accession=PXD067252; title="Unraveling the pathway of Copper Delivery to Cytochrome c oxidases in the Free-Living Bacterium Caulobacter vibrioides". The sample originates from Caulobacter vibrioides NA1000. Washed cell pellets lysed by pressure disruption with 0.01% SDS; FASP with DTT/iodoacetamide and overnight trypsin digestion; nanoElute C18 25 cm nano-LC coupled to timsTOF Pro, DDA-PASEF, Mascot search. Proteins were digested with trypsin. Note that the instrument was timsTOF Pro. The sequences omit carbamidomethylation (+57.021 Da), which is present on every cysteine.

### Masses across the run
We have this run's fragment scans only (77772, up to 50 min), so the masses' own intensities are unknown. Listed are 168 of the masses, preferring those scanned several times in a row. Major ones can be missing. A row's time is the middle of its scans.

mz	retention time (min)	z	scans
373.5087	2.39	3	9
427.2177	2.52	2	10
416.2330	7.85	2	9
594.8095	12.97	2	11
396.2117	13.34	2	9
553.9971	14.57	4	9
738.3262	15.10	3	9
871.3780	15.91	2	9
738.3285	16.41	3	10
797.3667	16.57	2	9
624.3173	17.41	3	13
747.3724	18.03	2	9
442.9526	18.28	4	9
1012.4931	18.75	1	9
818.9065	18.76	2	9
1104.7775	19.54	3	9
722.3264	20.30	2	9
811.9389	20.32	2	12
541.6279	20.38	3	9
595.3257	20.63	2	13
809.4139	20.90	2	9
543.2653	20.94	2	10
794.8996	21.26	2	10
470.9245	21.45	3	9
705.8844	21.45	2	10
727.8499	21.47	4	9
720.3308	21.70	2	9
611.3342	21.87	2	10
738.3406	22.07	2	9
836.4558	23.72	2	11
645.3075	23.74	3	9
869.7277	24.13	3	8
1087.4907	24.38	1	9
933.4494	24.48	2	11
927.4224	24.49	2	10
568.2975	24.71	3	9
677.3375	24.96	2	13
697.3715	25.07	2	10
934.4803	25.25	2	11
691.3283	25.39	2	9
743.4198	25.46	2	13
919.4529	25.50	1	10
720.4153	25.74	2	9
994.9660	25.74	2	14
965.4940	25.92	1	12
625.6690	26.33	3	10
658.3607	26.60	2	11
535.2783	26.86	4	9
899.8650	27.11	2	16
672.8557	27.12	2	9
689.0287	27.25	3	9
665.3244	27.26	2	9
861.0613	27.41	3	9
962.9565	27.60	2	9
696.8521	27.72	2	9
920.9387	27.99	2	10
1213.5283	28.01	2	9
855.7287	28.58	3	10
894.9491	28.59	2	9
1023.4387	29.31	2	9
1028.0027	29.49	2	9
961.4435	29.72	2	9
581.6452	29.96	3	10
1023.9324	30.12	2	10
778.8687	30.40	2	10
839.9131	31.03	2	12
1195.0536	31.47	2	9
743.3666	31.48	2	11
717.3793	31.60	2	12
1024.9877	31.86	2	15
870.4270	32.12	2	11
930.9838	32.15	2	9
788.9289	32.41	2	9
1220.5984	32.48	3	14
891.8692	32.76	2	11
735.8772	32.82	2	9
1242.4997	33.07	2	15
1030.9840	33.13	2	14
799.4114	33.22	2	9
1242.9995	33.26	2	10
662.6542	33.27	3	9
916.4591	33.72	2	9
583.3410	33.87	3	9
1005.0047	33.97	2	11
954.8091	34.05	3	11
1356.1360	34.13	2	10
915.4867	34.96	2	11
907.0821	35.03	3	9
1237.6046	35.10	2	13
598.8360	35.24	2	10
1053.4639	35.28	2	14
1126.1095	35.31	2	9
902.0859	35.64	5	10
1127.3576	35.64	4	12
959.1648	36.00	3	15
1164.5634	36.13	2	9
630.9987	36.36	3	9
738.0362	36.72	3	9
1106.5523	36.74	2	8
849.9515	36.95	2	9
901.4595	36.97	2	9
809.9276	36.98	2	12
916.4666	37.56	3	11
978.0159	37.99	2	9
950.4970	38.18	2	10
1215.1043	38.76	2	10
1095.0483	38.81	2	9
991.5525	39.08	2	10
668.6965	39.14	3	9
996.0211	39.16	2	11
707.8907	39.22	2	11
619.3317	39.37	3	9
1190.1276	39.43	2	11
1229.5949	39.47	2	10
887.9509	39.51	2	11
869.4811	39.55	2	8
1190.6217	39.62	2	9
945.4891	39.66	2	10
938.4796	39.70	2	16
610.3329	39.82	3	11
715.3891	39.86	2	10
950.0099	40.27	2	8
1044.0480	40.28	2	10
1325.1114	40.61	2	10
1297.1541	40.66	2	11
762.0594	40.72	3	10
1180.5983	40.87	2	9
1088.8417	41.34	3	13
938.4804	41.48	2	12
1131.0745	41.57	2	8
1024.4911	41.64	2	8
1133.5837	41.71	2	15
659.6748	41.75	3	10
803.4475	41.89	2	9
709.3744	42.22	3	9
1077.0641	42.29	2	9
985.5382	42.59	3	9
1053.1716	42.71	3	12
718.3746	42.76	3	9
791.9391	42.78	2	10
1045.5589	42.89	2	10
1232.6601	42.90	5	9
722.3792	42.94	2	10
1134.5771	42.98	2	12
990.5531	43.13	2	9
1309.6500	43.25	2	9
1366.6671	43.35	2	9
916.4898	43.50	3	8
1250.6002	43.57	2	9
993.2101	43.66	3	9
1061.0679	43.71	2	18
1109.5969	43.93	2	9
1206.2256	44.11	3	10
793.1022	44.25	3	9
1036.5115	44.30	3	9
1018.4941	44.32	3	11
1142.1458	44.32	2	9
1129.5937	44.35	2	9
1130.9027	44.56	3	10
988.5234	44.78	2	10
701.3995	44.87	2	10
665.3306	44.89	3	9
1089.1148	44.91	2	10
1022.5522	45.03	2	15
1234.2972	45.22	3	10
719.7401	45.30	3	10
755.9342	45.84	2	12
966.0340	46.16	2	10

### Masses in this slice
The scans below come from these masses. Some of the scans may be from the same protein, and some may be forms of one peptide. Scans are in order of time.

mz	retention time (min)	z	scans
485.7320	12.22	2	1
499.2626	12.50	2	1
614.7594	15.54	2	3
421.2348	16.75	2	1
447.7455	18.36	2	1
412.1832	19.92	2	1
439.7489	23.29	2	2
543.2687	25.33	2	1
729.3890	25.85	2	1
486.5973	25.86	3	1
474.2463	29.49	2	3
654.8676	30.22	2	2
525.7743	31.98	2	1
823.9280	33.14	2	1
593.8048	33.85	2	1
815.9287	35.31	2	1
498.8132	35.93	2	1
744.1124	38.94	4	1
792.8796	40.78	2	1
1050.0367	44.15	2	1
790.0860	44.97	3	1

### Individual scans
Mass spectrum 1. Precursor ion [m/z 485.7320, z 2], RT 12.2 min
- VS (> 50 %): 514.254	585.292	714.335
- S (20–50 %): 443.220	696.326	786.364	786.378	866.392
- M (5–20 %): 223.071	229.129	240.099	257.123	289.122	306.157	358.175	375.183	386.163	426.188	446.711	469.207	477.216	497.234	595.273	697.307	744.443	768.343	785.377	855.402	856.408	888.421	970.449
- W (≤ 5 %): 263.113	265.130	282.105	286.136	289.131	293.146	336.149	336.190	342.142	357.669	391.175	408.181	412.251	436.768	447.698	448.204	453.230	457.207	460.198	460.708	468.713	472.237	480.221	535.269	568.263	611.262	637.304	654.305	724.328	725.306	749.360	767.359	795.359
First choice: NAAEAAHMR (prob. 0.99)
Ion assignments:
y2+ 306.157
y3+ 443.220
y4+ 514.254
y5+ 585.292
y5++ 293.146
y6+ 714.335
y6++ 357.669
y7+ 785.377
y8+ 856.408
b3+ 257.123
b4+ 386.163
b5+ 457.207
y2-NH3+ 289.131
y3-NH3+ 426.188
y4-NH3+ 497.234
y5-NH3+ 568.263
y6-H2O+ 696.326
y6-NH3+ 697.307
y7-H2O+ 767.359
y7-NH3+ 768.343
b3-NH3+ 240.099
a3+ 229.129
precursor-NH3++ 477.216
precursor+ 970.449

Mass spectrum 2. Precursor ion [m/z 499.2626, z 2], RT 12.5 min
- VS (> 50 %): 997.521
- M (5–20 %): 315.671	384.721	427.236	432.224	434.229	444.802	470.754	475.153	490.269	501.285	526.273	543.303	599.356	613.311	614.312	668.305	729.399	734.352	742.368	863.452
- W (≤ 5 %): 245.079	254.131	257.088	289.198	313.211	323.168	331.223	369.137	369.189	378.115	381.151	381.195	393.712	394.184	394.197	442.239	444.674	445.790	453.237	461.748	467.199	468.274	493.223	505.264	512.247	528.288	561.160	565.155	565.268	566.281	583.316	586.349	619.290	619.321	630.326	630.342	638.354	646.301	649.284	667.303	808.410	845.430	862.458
First choice: GGPGVSPDRR (prob. 0.99)
Ion assignments:
y2+ 331.223
y4+ 543.303
y5+ 630.326
y5++ 315.671
y6+ 729.399
y7++ 393.712
y8++ 442.239
y9++ 470.754
b8+ 667.303
y2-H2O+ 313.211
y4-NH3+ 526.273
y5-NH3+ 613.311
y9-H2O++ 461.748
b8-H2O+ 649.284
precursor+ 997.521

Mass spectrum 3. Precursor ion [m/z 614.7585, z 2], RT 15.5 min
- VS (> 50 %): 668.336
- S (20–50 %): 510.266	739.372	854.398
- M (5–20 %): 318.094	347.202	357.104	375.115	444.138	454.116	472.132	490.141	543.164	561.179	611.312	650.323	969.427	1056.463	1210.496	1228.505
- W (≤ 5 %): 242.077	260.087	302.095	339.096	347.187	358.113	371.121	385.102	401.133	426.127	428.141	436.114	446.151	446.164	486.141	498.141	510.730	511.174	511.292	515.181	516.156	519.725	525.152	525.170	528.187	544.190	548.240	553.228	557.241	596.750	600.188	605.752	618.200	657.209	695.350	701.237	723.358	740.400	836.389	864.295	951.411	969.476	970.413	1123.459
First choice: DGSDDAGTYTAR (prob. 0.99)
Ion assignments:
y3+ 347.202
y4+ 510.266
y5+ 611.312
y6+ 668.336
y7+ 739.372
y8+ 854.398
y9+ 969.427
y10+ 1056.463
y11++ 557.241
b3+ 260.087
b4+ 375.115
b5+ 490.141
b6+ 561.179
b7+ 618.200
y6-H2O+ 650.323
y8-H2O+ 836.389
y9-H2O+ 951.411
y10-H2O++ 519.725
y11-H2O++ 548.240
b3-H2O+ 242.077
b4-H2O+ 357.104
b5-H2O+ 472.132
b6-H2O+ 543.164
b7-H2O+ 600.188
b8-H2O+ 701.237
b9-H2O+ 864.295
precursor-H2O++ 605.752
precursor+ 1228.505
DDA internal 302.095
SDD internal 318.094

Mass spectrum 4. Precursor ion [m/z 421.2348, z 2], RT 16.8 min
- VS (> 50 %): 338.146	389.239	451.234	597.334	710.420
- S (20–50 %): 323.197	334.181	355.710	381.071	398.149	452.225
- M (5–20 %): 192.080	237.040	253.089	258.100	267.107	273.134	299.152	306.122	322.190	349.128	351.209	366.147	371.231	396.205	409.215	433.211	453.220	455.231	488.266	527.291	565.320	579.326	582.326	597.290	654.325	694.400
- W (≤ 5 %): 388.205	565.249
First choice: MLAHEIK (prob. 0.90)
Ion assignments:
y3+ 389.239
y5+ 597.334
y6+ 710.420
y6++ 355.710
b4+ 453.220
y3-H2O+ 371.231
y5-H2O+ 579.326
AHE internal 338.146

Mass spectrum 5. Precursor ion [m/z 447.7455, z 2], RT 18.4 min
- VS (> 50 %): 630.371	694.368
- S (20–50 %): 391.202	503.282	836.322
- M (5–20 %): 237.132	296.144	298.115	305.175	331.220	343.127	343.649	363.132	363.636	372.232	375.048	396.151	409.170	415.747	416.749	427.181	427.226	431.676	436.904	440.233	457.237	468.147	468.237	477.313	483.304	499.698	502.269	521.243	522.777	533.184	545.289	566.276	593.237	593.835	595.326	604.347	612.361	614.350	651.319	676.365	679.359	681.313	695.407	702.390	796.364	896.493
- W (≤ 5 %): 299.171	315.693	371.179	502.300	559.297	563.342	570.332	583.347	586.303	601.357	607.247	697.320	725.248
First choice: SIFRPM[+15.9949]K (prob. 0.75); else anything else (prob. 0.25)
Ion assignments:
y3+ 391.202
y5+ 694.368
b5+ 601.357
y4-CH4SO+ 483.304
y5-CH4SO+ 630.371
b5-H2O+ 583.347
precursor-CH4SO++ 415.747

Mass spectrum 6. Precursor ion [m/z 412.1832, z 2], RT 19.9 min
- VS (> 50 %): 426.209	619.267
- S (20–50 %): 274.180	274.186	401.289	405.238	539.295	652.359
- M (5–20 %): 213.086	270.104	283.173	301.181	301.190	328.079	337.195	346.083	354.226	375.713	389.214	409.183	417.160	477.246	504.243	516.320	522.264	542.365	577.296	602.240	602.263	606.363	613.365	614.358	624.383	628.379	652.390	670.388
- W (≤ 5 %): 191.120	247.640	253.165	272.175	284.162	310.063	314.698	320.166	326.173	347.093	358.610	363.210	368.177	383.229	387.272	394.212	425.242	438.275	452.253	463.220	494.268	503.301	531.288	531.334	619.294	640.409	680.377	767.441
First choice: GFDDDVR (prob. 0.98)
Ion assignments:
y2+ 274.186
y3+ 389.214
y4+ 504.243
y5+ 619.267
y5-NH3+ 602.240

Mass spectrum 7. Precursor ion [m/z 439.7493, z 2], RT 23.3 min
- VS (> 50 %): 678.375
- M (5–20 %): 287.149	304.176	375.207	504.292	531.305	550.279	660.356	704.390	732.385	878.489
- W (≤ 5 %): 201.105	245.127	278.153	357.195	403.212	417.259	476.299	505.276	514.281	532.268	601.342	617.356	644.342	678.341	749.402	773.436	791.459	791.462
First choice: SIFRPMK (prob. 0.99)
Ion assignments:
y2+ 278.153
y3+ 375.207
y4+ 531.305
y5+ 678.375
y6+ 791.459
b4+ 504.292
b5+ 601.342
b6+ 732.385
y3-H2O+ 357.195
y4-NH3+ 514.281
a4+ 476.299
a6+ 704.390
precursor+ 878.489
FR internal 304.176
IFR internal 417.259
FRPM internal 532.268

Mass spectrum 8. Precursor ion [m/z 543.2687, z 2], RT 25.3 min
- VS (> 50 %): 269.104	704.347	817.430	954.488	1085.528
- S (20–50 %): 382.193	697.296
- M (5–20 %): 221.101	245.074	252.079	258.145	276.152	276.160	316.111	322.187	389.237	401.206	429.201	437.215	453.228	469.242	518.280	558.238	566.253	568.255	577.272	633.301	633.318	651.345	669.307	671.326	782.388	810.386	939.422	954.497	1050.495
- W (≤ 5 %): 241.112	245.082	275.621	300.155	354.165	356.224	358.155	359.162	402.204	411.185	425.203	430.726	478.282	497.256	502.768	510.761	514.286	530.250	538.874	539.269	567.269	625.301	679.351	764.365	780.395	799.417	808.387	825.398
First choice: MHLADELEK (prob. 0.99)
Ion assignments:
y2+ 276.152
y3+ 389.237
y4+ 518.280
y5+ 633.301
y6+ 704.347
y7+ 817.430
y8+ 954.488
b2+ 269.104
b3+ 382.193
b4+ 453.228
b5+ 568.255
b6+ 697.296
b7+ 810.386
b8+ 939.422
y2-H2O+ 258.145
y7-H2O+ 799.417
y8-NH3++ 469.242
b5-H2O++ 275.621
a2+ 241.112
a7+ 782.388
precursor+ 1085.528
DE internal 245.074
LAD internal 300.155
ADE internal 316.111
HLA internal 322.187
HLAD internal 437.215

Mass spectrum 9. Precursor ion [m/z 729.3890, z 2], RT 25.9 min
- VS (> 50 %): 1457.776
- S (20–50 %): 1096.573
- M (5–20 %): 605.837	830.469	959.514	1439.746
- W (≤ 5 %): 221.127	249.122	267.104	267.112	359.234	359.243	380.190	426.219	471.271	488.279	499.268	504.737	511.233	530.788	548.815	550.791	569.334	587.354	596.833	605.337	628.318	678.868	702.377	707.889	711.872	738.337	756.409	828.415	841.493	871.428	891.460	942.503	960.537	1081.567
First choice: TFLHEKDVEIAR (prob. 0.99)
Ion assignments:
y3+ 359.243
y4+ 488.279
y5+ 587.354
y6+ 702.377
y7+ 830.469
y8+ 959.514
y9+ 1096.573
y10++ 605.337
y11++ 678.868
b2+ 249.122
b4+ 499.268
b5+ 628.318
b6+ 756.409
b7+ 871.428
y5-H2O+ 569.334
y8-NH3+ 942.503
a2+ 221.127
a4+ 471.271
precursor+ 1457.776
LHE internal 380.190

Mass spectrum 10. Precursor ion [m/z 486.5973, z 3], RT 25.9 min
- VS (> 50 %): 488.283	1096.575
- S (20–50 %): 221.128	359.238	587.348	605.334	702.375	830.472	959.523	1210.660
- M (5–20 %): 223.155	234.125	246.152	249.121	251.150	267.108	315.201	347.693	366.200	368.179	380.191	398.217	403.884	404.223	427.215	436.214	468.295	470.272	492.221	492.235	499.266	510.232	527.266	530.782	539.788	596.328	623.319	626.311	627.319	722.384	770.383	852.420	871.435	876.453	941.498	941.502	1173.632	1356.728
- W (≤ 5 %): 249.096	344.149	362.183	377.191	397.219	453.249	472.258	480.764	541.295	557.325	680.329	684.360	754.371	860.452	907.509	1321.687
Same neutral mass as scan 9, in a different charge state and at about the same time. Recurring here: that scan's y3+, y4+, y5+, y6+, y7+, y8+, y9+ and y10++.
First choice: TFLHEKDVEIAR (prob. 0.99)
Ion assignments:
y2+ 246.152
y3+ 359.238
y4+ 488.283
y5+ 587.348
y6+ 702.375
y7+ 830.472
y8+ 959.523
y9+ 1096.575
y10++ 605.334
y11+ 1356.728
b2+ 249.121
b4+ 499.266
b7+ 871.435
b7++ 436.214
y4-H2O+ 470.272
y6-H2O+ 684.360
y8-H2O+ 941.502
y9-H2O++ 539.788
y10-H2O++ 596.328
b7-H2O++ 427.215
a2+ 221.128
LH-CO internal 223.155
HE-H2O internal 249.096
LH internal 251.150
HE internal 267.108
LHE-H2O internal 362.183
LHE internal 380.191
FLH internal 398.217
HEKD internal 510.232

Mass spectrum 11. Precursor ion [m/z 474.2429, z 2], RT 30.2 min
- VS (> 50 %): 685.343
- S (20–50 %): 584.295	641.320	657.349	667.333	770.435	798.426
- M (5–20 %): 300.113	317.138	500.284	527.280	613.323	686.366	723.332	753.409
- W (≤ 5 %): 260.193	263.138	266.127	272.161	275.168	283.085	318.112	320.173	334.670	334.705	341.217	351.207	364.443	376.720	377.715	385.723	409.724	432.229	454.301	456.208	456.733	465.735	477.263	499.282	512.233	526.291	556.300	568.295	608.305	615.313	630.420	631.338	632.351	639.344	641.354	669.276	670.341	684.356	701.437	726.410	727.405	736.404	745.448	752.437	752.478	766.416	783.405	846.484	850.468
First choice: YVPAEVGGVG (prob. 0.40); else anything else (prob. 0.60)
Ion assignments:
y8+ 685.343
b2+ 263.138
y8-H2O+ 667.333
y9-H2O+ 766.416
b6-H2O+ 641.320
precursor-NH3++ 465.735

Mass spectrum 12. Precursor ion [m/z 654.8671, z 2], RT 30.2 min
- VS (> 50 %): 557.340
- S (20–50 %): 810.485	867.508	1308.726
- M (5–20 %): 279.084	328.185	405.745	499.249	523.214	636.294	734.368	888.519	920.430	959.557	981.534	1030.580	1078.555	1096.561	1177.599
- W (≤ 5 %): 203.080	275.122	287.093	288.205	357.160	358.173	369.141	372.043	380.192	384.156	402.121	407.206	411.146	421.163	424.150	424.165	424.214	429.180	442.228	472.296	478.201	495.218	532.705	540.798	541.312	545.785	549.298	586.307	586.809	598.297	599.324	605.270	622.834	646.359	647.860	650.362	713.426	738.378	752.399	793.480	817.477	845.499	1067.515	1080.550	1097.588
First choice: VIDNGPGVPATLR (prob. 0.99)
Ion assignments:
y2+ 288.205
y5+ 557.340
y7+ 713.426
y8+ 810.485
y8++ 405.745
y9+ 867.508
y10+ 981.534
y11+ 1096.561
b3+ 328.185
b4+ 442.228
b5+ 499.249
b8+ 752.399
y11-H2O+ 1078.555
b4-H2O+ 424.214
b7-NH3+ 636.294
precursor-NH3++ 646.359
precursor+ 1308.726

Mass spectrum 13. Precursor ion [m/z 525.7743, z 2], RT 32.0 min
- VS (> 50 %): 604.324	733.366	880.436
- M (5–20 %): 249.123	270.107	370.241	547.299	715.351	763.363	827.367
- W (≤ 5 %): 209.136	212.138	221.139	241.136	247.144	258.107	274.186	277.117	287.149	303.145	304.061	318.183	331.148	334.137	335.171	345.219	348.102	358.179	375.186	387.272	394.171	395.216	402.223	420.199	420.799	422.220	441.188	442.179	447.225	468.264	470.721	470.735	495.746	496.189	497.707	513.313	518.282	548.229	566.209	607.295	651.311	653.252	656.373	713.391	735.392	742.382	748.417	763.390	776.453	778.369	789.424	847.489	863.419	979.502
First choice: AVFEGCLVR (prob. 0.99)
Ion assignments:
y2+ 274.186
y3+ 387.272
y4+ 547.299
y5+ 604.324
y6+ 733.366
y7+ 880.436
y8+ 979.502
b3+ 318.183
b4+ 447.225
y3-NH3+ 370.241
y6-H2O+ 715.351
y6-H2O++ 358.179
y7-NH3+ 863.419
VF internal 247.144
FE-CO internal 249.123
FE internal 277.117
FEG internal 334.137

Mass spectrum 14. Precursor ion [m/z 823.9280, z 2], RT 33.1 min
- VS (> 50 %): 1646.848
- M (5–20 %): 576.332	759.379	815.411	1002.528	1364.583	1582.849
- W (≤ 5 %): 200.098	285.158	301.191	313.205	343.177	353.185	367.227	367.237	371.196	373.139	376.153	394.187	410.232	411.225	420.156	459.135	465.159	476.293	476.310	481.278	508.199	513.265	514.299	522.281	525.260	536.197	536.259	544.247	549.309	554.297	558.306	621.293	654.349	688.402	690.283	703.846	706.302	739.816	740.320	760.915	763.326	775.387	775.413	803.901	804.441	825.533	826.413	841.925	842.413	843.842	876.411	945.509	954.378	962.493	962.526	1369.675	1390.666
First choice: KFM[+15.9949]VYASEVTSQLK (prob. 0.90)
Ion assignments:
y5+ 576.332
y7+ 804.441
b9++ 536.259
b11-H2O++ 621.293
precursor-NH3++ 815.411
precursor+ 1646.848

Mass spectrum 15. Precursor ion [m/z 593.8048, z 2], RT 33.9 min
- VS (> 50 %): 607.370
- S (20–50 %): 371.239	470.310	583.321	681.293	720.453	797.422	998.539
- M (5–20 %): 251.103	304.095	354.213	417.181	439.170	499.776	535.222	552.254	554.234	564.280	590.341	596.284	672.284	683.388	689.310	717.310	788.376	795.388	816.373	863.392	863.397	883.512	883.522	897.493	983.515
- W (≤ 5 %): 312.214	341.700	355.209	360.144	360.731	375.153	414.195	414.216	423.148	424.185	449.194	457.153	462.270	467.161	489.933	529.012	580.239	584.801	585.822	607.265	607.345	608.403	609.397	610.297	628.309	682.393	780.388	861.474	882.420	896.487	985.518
First choice: [+42.0106]-MSNDRAVVPR (prob. 0.60); else anything else (prob. 0.40)
Ion assignments:
y3+ 371.239
y4+ 470.310
b6+ 717.310
b7+ 816.373
y3-NH3+ 354.213
a7+ 788.376
precursor-H2O++ 584.801

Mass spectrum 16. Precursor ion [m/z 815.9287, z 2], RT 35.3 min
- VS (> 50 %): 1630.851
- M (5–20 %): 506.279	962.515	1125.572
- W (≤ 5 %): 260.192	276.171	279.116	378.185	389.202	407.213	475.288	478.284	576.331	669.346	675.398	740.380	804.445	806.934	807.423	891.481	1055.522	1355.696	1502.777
First choice: KFMVYASEVTSQLK (prob. 0.99)
Ion assignments:
y2+ 260.192
y4+ 475.288
y5+ 576.331
y6+ 675.398
y7+ 804.445
y8+ 891.481
y9+ 962.515
y10+ 1125.572
y12+ 1355.696
y13+ 1502.777
b2+ 276.171
b3+ 407.213
b4+ 506.279
b5+ 669.346
b6+ 740.380
b9+ 1055.522
b3-H2O+ 389.202
a4+ 478.284
precursor-H2O++ 806.934
precursor-NH3++ 807.423
precursor+ 1630.851
FMV internal 378.185

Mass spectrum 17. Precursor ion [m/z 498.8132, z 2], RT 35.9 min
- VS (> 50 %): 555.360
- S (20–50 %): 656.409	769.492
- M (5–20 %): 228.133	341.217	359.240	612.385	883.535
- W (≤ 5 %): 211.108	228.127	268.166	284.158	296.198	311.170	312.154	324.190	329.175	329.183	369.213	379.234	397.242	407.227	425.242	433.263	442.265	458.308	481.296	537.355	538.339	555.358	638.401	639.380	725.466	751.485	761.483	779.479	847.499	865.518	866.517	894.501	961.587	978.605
First choice: INLTPVAIR (prob. 0.99)
Ion assignments:
y3+ 359.240
y4+ 458.308
y5+ 555.360
y6+ 656.409
y7+ 769.492
y8+ 883.535
b2+ 228.133
b3+ 341.217
b4+ 442.265
y5-NH3+ 538.339
y6-H2O+ 638.401
y6-NH3+ 639.380
y7-H2O+ 751.485
y8-H2O+ 865.518
y8-H2O++ 433.263
b2-NH3+ 211.108
b3-NH3+ 324.190
b4-NH3+ 425.242
PVA internal 268.166
NLT-H2O internal 311.170
NLT internal 329.183
TPVA internal 369.213

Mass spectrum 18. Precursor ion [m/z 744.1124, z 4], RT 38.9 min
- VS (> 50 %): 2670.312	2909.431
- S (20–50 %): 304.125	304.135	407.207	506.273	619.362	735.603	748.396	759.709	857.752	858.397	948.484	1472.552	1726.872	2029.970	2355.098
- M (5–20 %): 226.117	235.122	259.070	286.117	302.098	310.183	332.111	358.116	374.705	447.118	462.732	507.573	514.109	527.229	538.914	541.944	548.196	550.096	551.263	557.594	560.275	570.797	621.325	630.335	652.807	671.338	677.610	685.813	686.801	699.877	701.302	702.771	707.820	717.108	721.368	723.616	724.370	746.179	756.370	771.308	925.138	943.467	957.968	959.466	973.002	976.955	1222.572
First choice: M[+15.9949]GVTKPQWDSTCAVHPTLAEELVTMR (prob. 0.90)
Ion assignments:
y3+ 407.207
y4+ 506.273
y5+ 619.362
y5++ 310.183
y6+ 748.396
y6++ 374.705
y8+ 948.484
y15+ 1726.872
y17++ 957.968
y18+ 2029.970
y23+ 2670.312
b3+ 304.135
b6+ 630.335
b21+ 2355.098
y11-H2O++ 621.325
b3-H2O+ 286.117
PQWD internal 527.229

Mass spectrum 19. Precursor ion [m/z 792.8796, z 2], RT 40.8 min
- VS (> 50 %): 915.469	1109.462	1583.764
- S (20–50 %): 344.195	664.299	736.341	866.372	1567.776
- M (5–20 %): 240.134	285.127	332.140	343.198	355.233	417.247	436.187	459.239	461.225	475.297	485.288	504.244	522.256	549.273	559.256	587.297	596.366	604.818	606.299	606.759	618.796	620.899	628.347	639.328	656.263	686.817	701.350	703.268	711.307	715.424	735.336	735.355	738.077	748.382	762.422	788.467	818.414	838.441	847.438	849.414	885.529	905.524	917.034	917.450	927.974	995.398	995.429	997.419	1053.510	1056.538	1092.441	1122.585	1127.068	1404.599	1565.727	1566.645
First choice: unknown
Seems to contain ions of: ITFINEMADLCEK (2+, m/z 792.38): y3+ 436.187, y4+ 549.273, y5+ 664.299, y6+ 735.336, b7+ 849.414, y7+ 866.372, y9+ 1109.462

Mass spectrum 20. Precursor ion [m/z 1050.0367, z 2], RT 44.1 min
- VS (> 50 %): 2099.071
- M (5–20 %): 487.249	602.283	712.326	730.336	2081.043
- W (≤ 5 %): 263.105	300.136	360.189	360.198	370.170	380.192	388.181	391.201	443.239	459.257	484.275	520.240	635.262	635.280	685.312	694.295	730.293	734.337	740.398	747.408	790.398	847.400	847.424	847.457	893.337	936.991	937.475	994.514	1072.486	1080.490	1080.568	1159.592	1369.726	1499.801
First choice: TGASAVDQPLAQLIVDETDR (prob. 0.99)
Ion assignments:
y3+ 391.201
y4+ 520.240
y5+ 635.262
y6+ 734.337
y7+ 847.424
y10+ 1159.592
y12+ 1369.726
b5+ 388.181
b6+ 487.249
b7+ 602.283
b8+ 730.336
y13-H2O++ 740.398
y15-H2O++ 847.457
b5-H2O+ 370.170
b8-H2O+ 712.326
a5+ 360.189
a6+ 459.257
precursor+ 2099.071

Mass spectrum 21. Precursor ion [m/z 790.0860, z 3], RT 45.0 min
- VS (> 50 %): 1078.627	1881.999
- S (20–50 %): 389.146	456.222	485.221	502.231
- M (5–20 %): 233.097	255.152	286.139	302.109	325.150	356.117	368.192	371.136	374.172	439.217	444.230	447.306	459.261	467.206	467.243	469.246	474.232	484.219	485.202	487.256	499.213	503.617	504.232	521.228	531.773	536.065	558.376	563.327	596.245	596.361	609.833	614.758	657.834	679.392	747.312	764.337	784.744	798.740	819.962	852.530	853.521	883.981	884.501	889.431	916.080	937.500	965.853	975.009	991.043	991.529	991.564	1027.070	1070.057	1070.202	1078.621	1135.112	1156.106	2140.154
First choice: TGASAVDQPLAQLIVDETDRIR (prob. 0.60); else anything else (prob. 0.40)
Ion assignments:
y14++ 819.962
y15++ 883.981
y16+ 1881.999
y17++ 991.043
y19++ 1070.057
b6+ 487.256
b6-H2O+ 469.246
AVD internal 286.139
Another precursor seems to contribute: WDSIPEPPVLSALR (2+, m/z 790.43): b3+ 389.146, b4+ 502.231, y8+ 852.530, y10+ 1078.627

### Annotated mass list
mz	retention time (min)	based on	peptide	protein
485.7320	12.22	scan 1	NAAEAAHMR	histidine kinase (A0A0H3C7H1)
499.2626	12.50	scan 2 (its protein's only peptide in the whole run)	GGPGVSPDRR	Uncharacterized protein (A0A0H3C5R7) (rests on one peptide)
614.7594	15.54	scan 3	DGSDDAGTYTAR	Glutathione reductase (A0A0H3C9N8)
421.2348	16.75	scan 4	MLAHEIK	histidine kinase (A0A0H3C7H1)
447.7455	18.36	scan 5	SIFRPM[+15.9949]K (uncertain)	Glutathione reductase (A0A0H3C9N8), if the peptide is right
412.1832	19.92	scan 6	GFDDDVR	Glutathione reductase (A0A0H3C9N8)
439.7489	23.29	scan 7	SIFRPMK	Glutathione reductase (A0A0H3C9N8)
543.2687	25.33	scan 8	MHLADELEK	Glutathione reductase (A0A0H3C9N8)
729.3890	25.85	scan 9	TFLHEKDVEIAR	Glutathione reductase (A0A0H3C9N8)
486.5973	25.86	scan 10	TFLHEKDVEIAR	Glutathione reductase (A0A0H3C9N8)
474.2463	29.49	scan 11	YVPAEVGGVG (only a guess)	a variant or close relative of Glutathione reductase (A0A0H3C9N8), if the peptide is right
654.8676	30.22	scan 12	VIDNGPGVPATLR	histidine kinase (A0A0H3C7H1)
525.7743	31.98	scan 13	AVFEGCLVR	histidine kinase (A0A0H3C7H1)
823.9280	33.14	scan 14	KFM[+15.9949]VYASEVTSQLK	Glutathione reductase (A0A0H3C9N8)
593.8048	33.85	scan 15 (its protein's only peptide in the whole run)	[+42.0106]-MSNDRAVVPR (uncertain)	Uncharacterized protein (A0A0H3J4C0), if the peptide is right (rests on one peptide)
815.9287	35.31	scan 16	KFMVYASEVTSQLK	Glutathione reductase (A0A0H3C9N8)
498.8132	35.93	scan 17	INLTPVAIR	Glutathione reductase (A0A0H3C9N8)
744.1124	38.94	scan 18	M[+15.9949]GVTKPQWDSTCAVHPTLAEELVTMR	Glutathione reductase (A0A0H3C9N8)
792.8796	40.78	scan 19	unlabelled	-
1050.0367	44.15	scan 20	TGASAVDQPLAQLIVDETDR	histidine kinase (A0A0H3C7H1)
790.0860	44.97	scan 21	TGASAVDQPLAQLIVDETDRIR (uncertain)	histidine kinase (A0A0H3C7H1), if the peptide is right

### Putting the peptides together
- Scans 1, 4, 12, 13 and 20: 5 peptides of histidine kinase (CCNA_01814, A0A0H3C7H1). These scans cover residues 77-85, 143-149, 164-183, 256-264 and 300-312 of its 373 residues. Scan 21 may belong here too.
- Scans 3, 6, 7, 8, 9, 10, 14, 16, 17 and 18: 8 peptides of Glutathione reductase (CCNA_02387, A0A0H3C9N8). These scans cover residues 52-65, 83-94, 129-140, 212-227, 315-323, 377-383 and 429-454 of its 466 residues. Scans 5 and 11 may belong here too.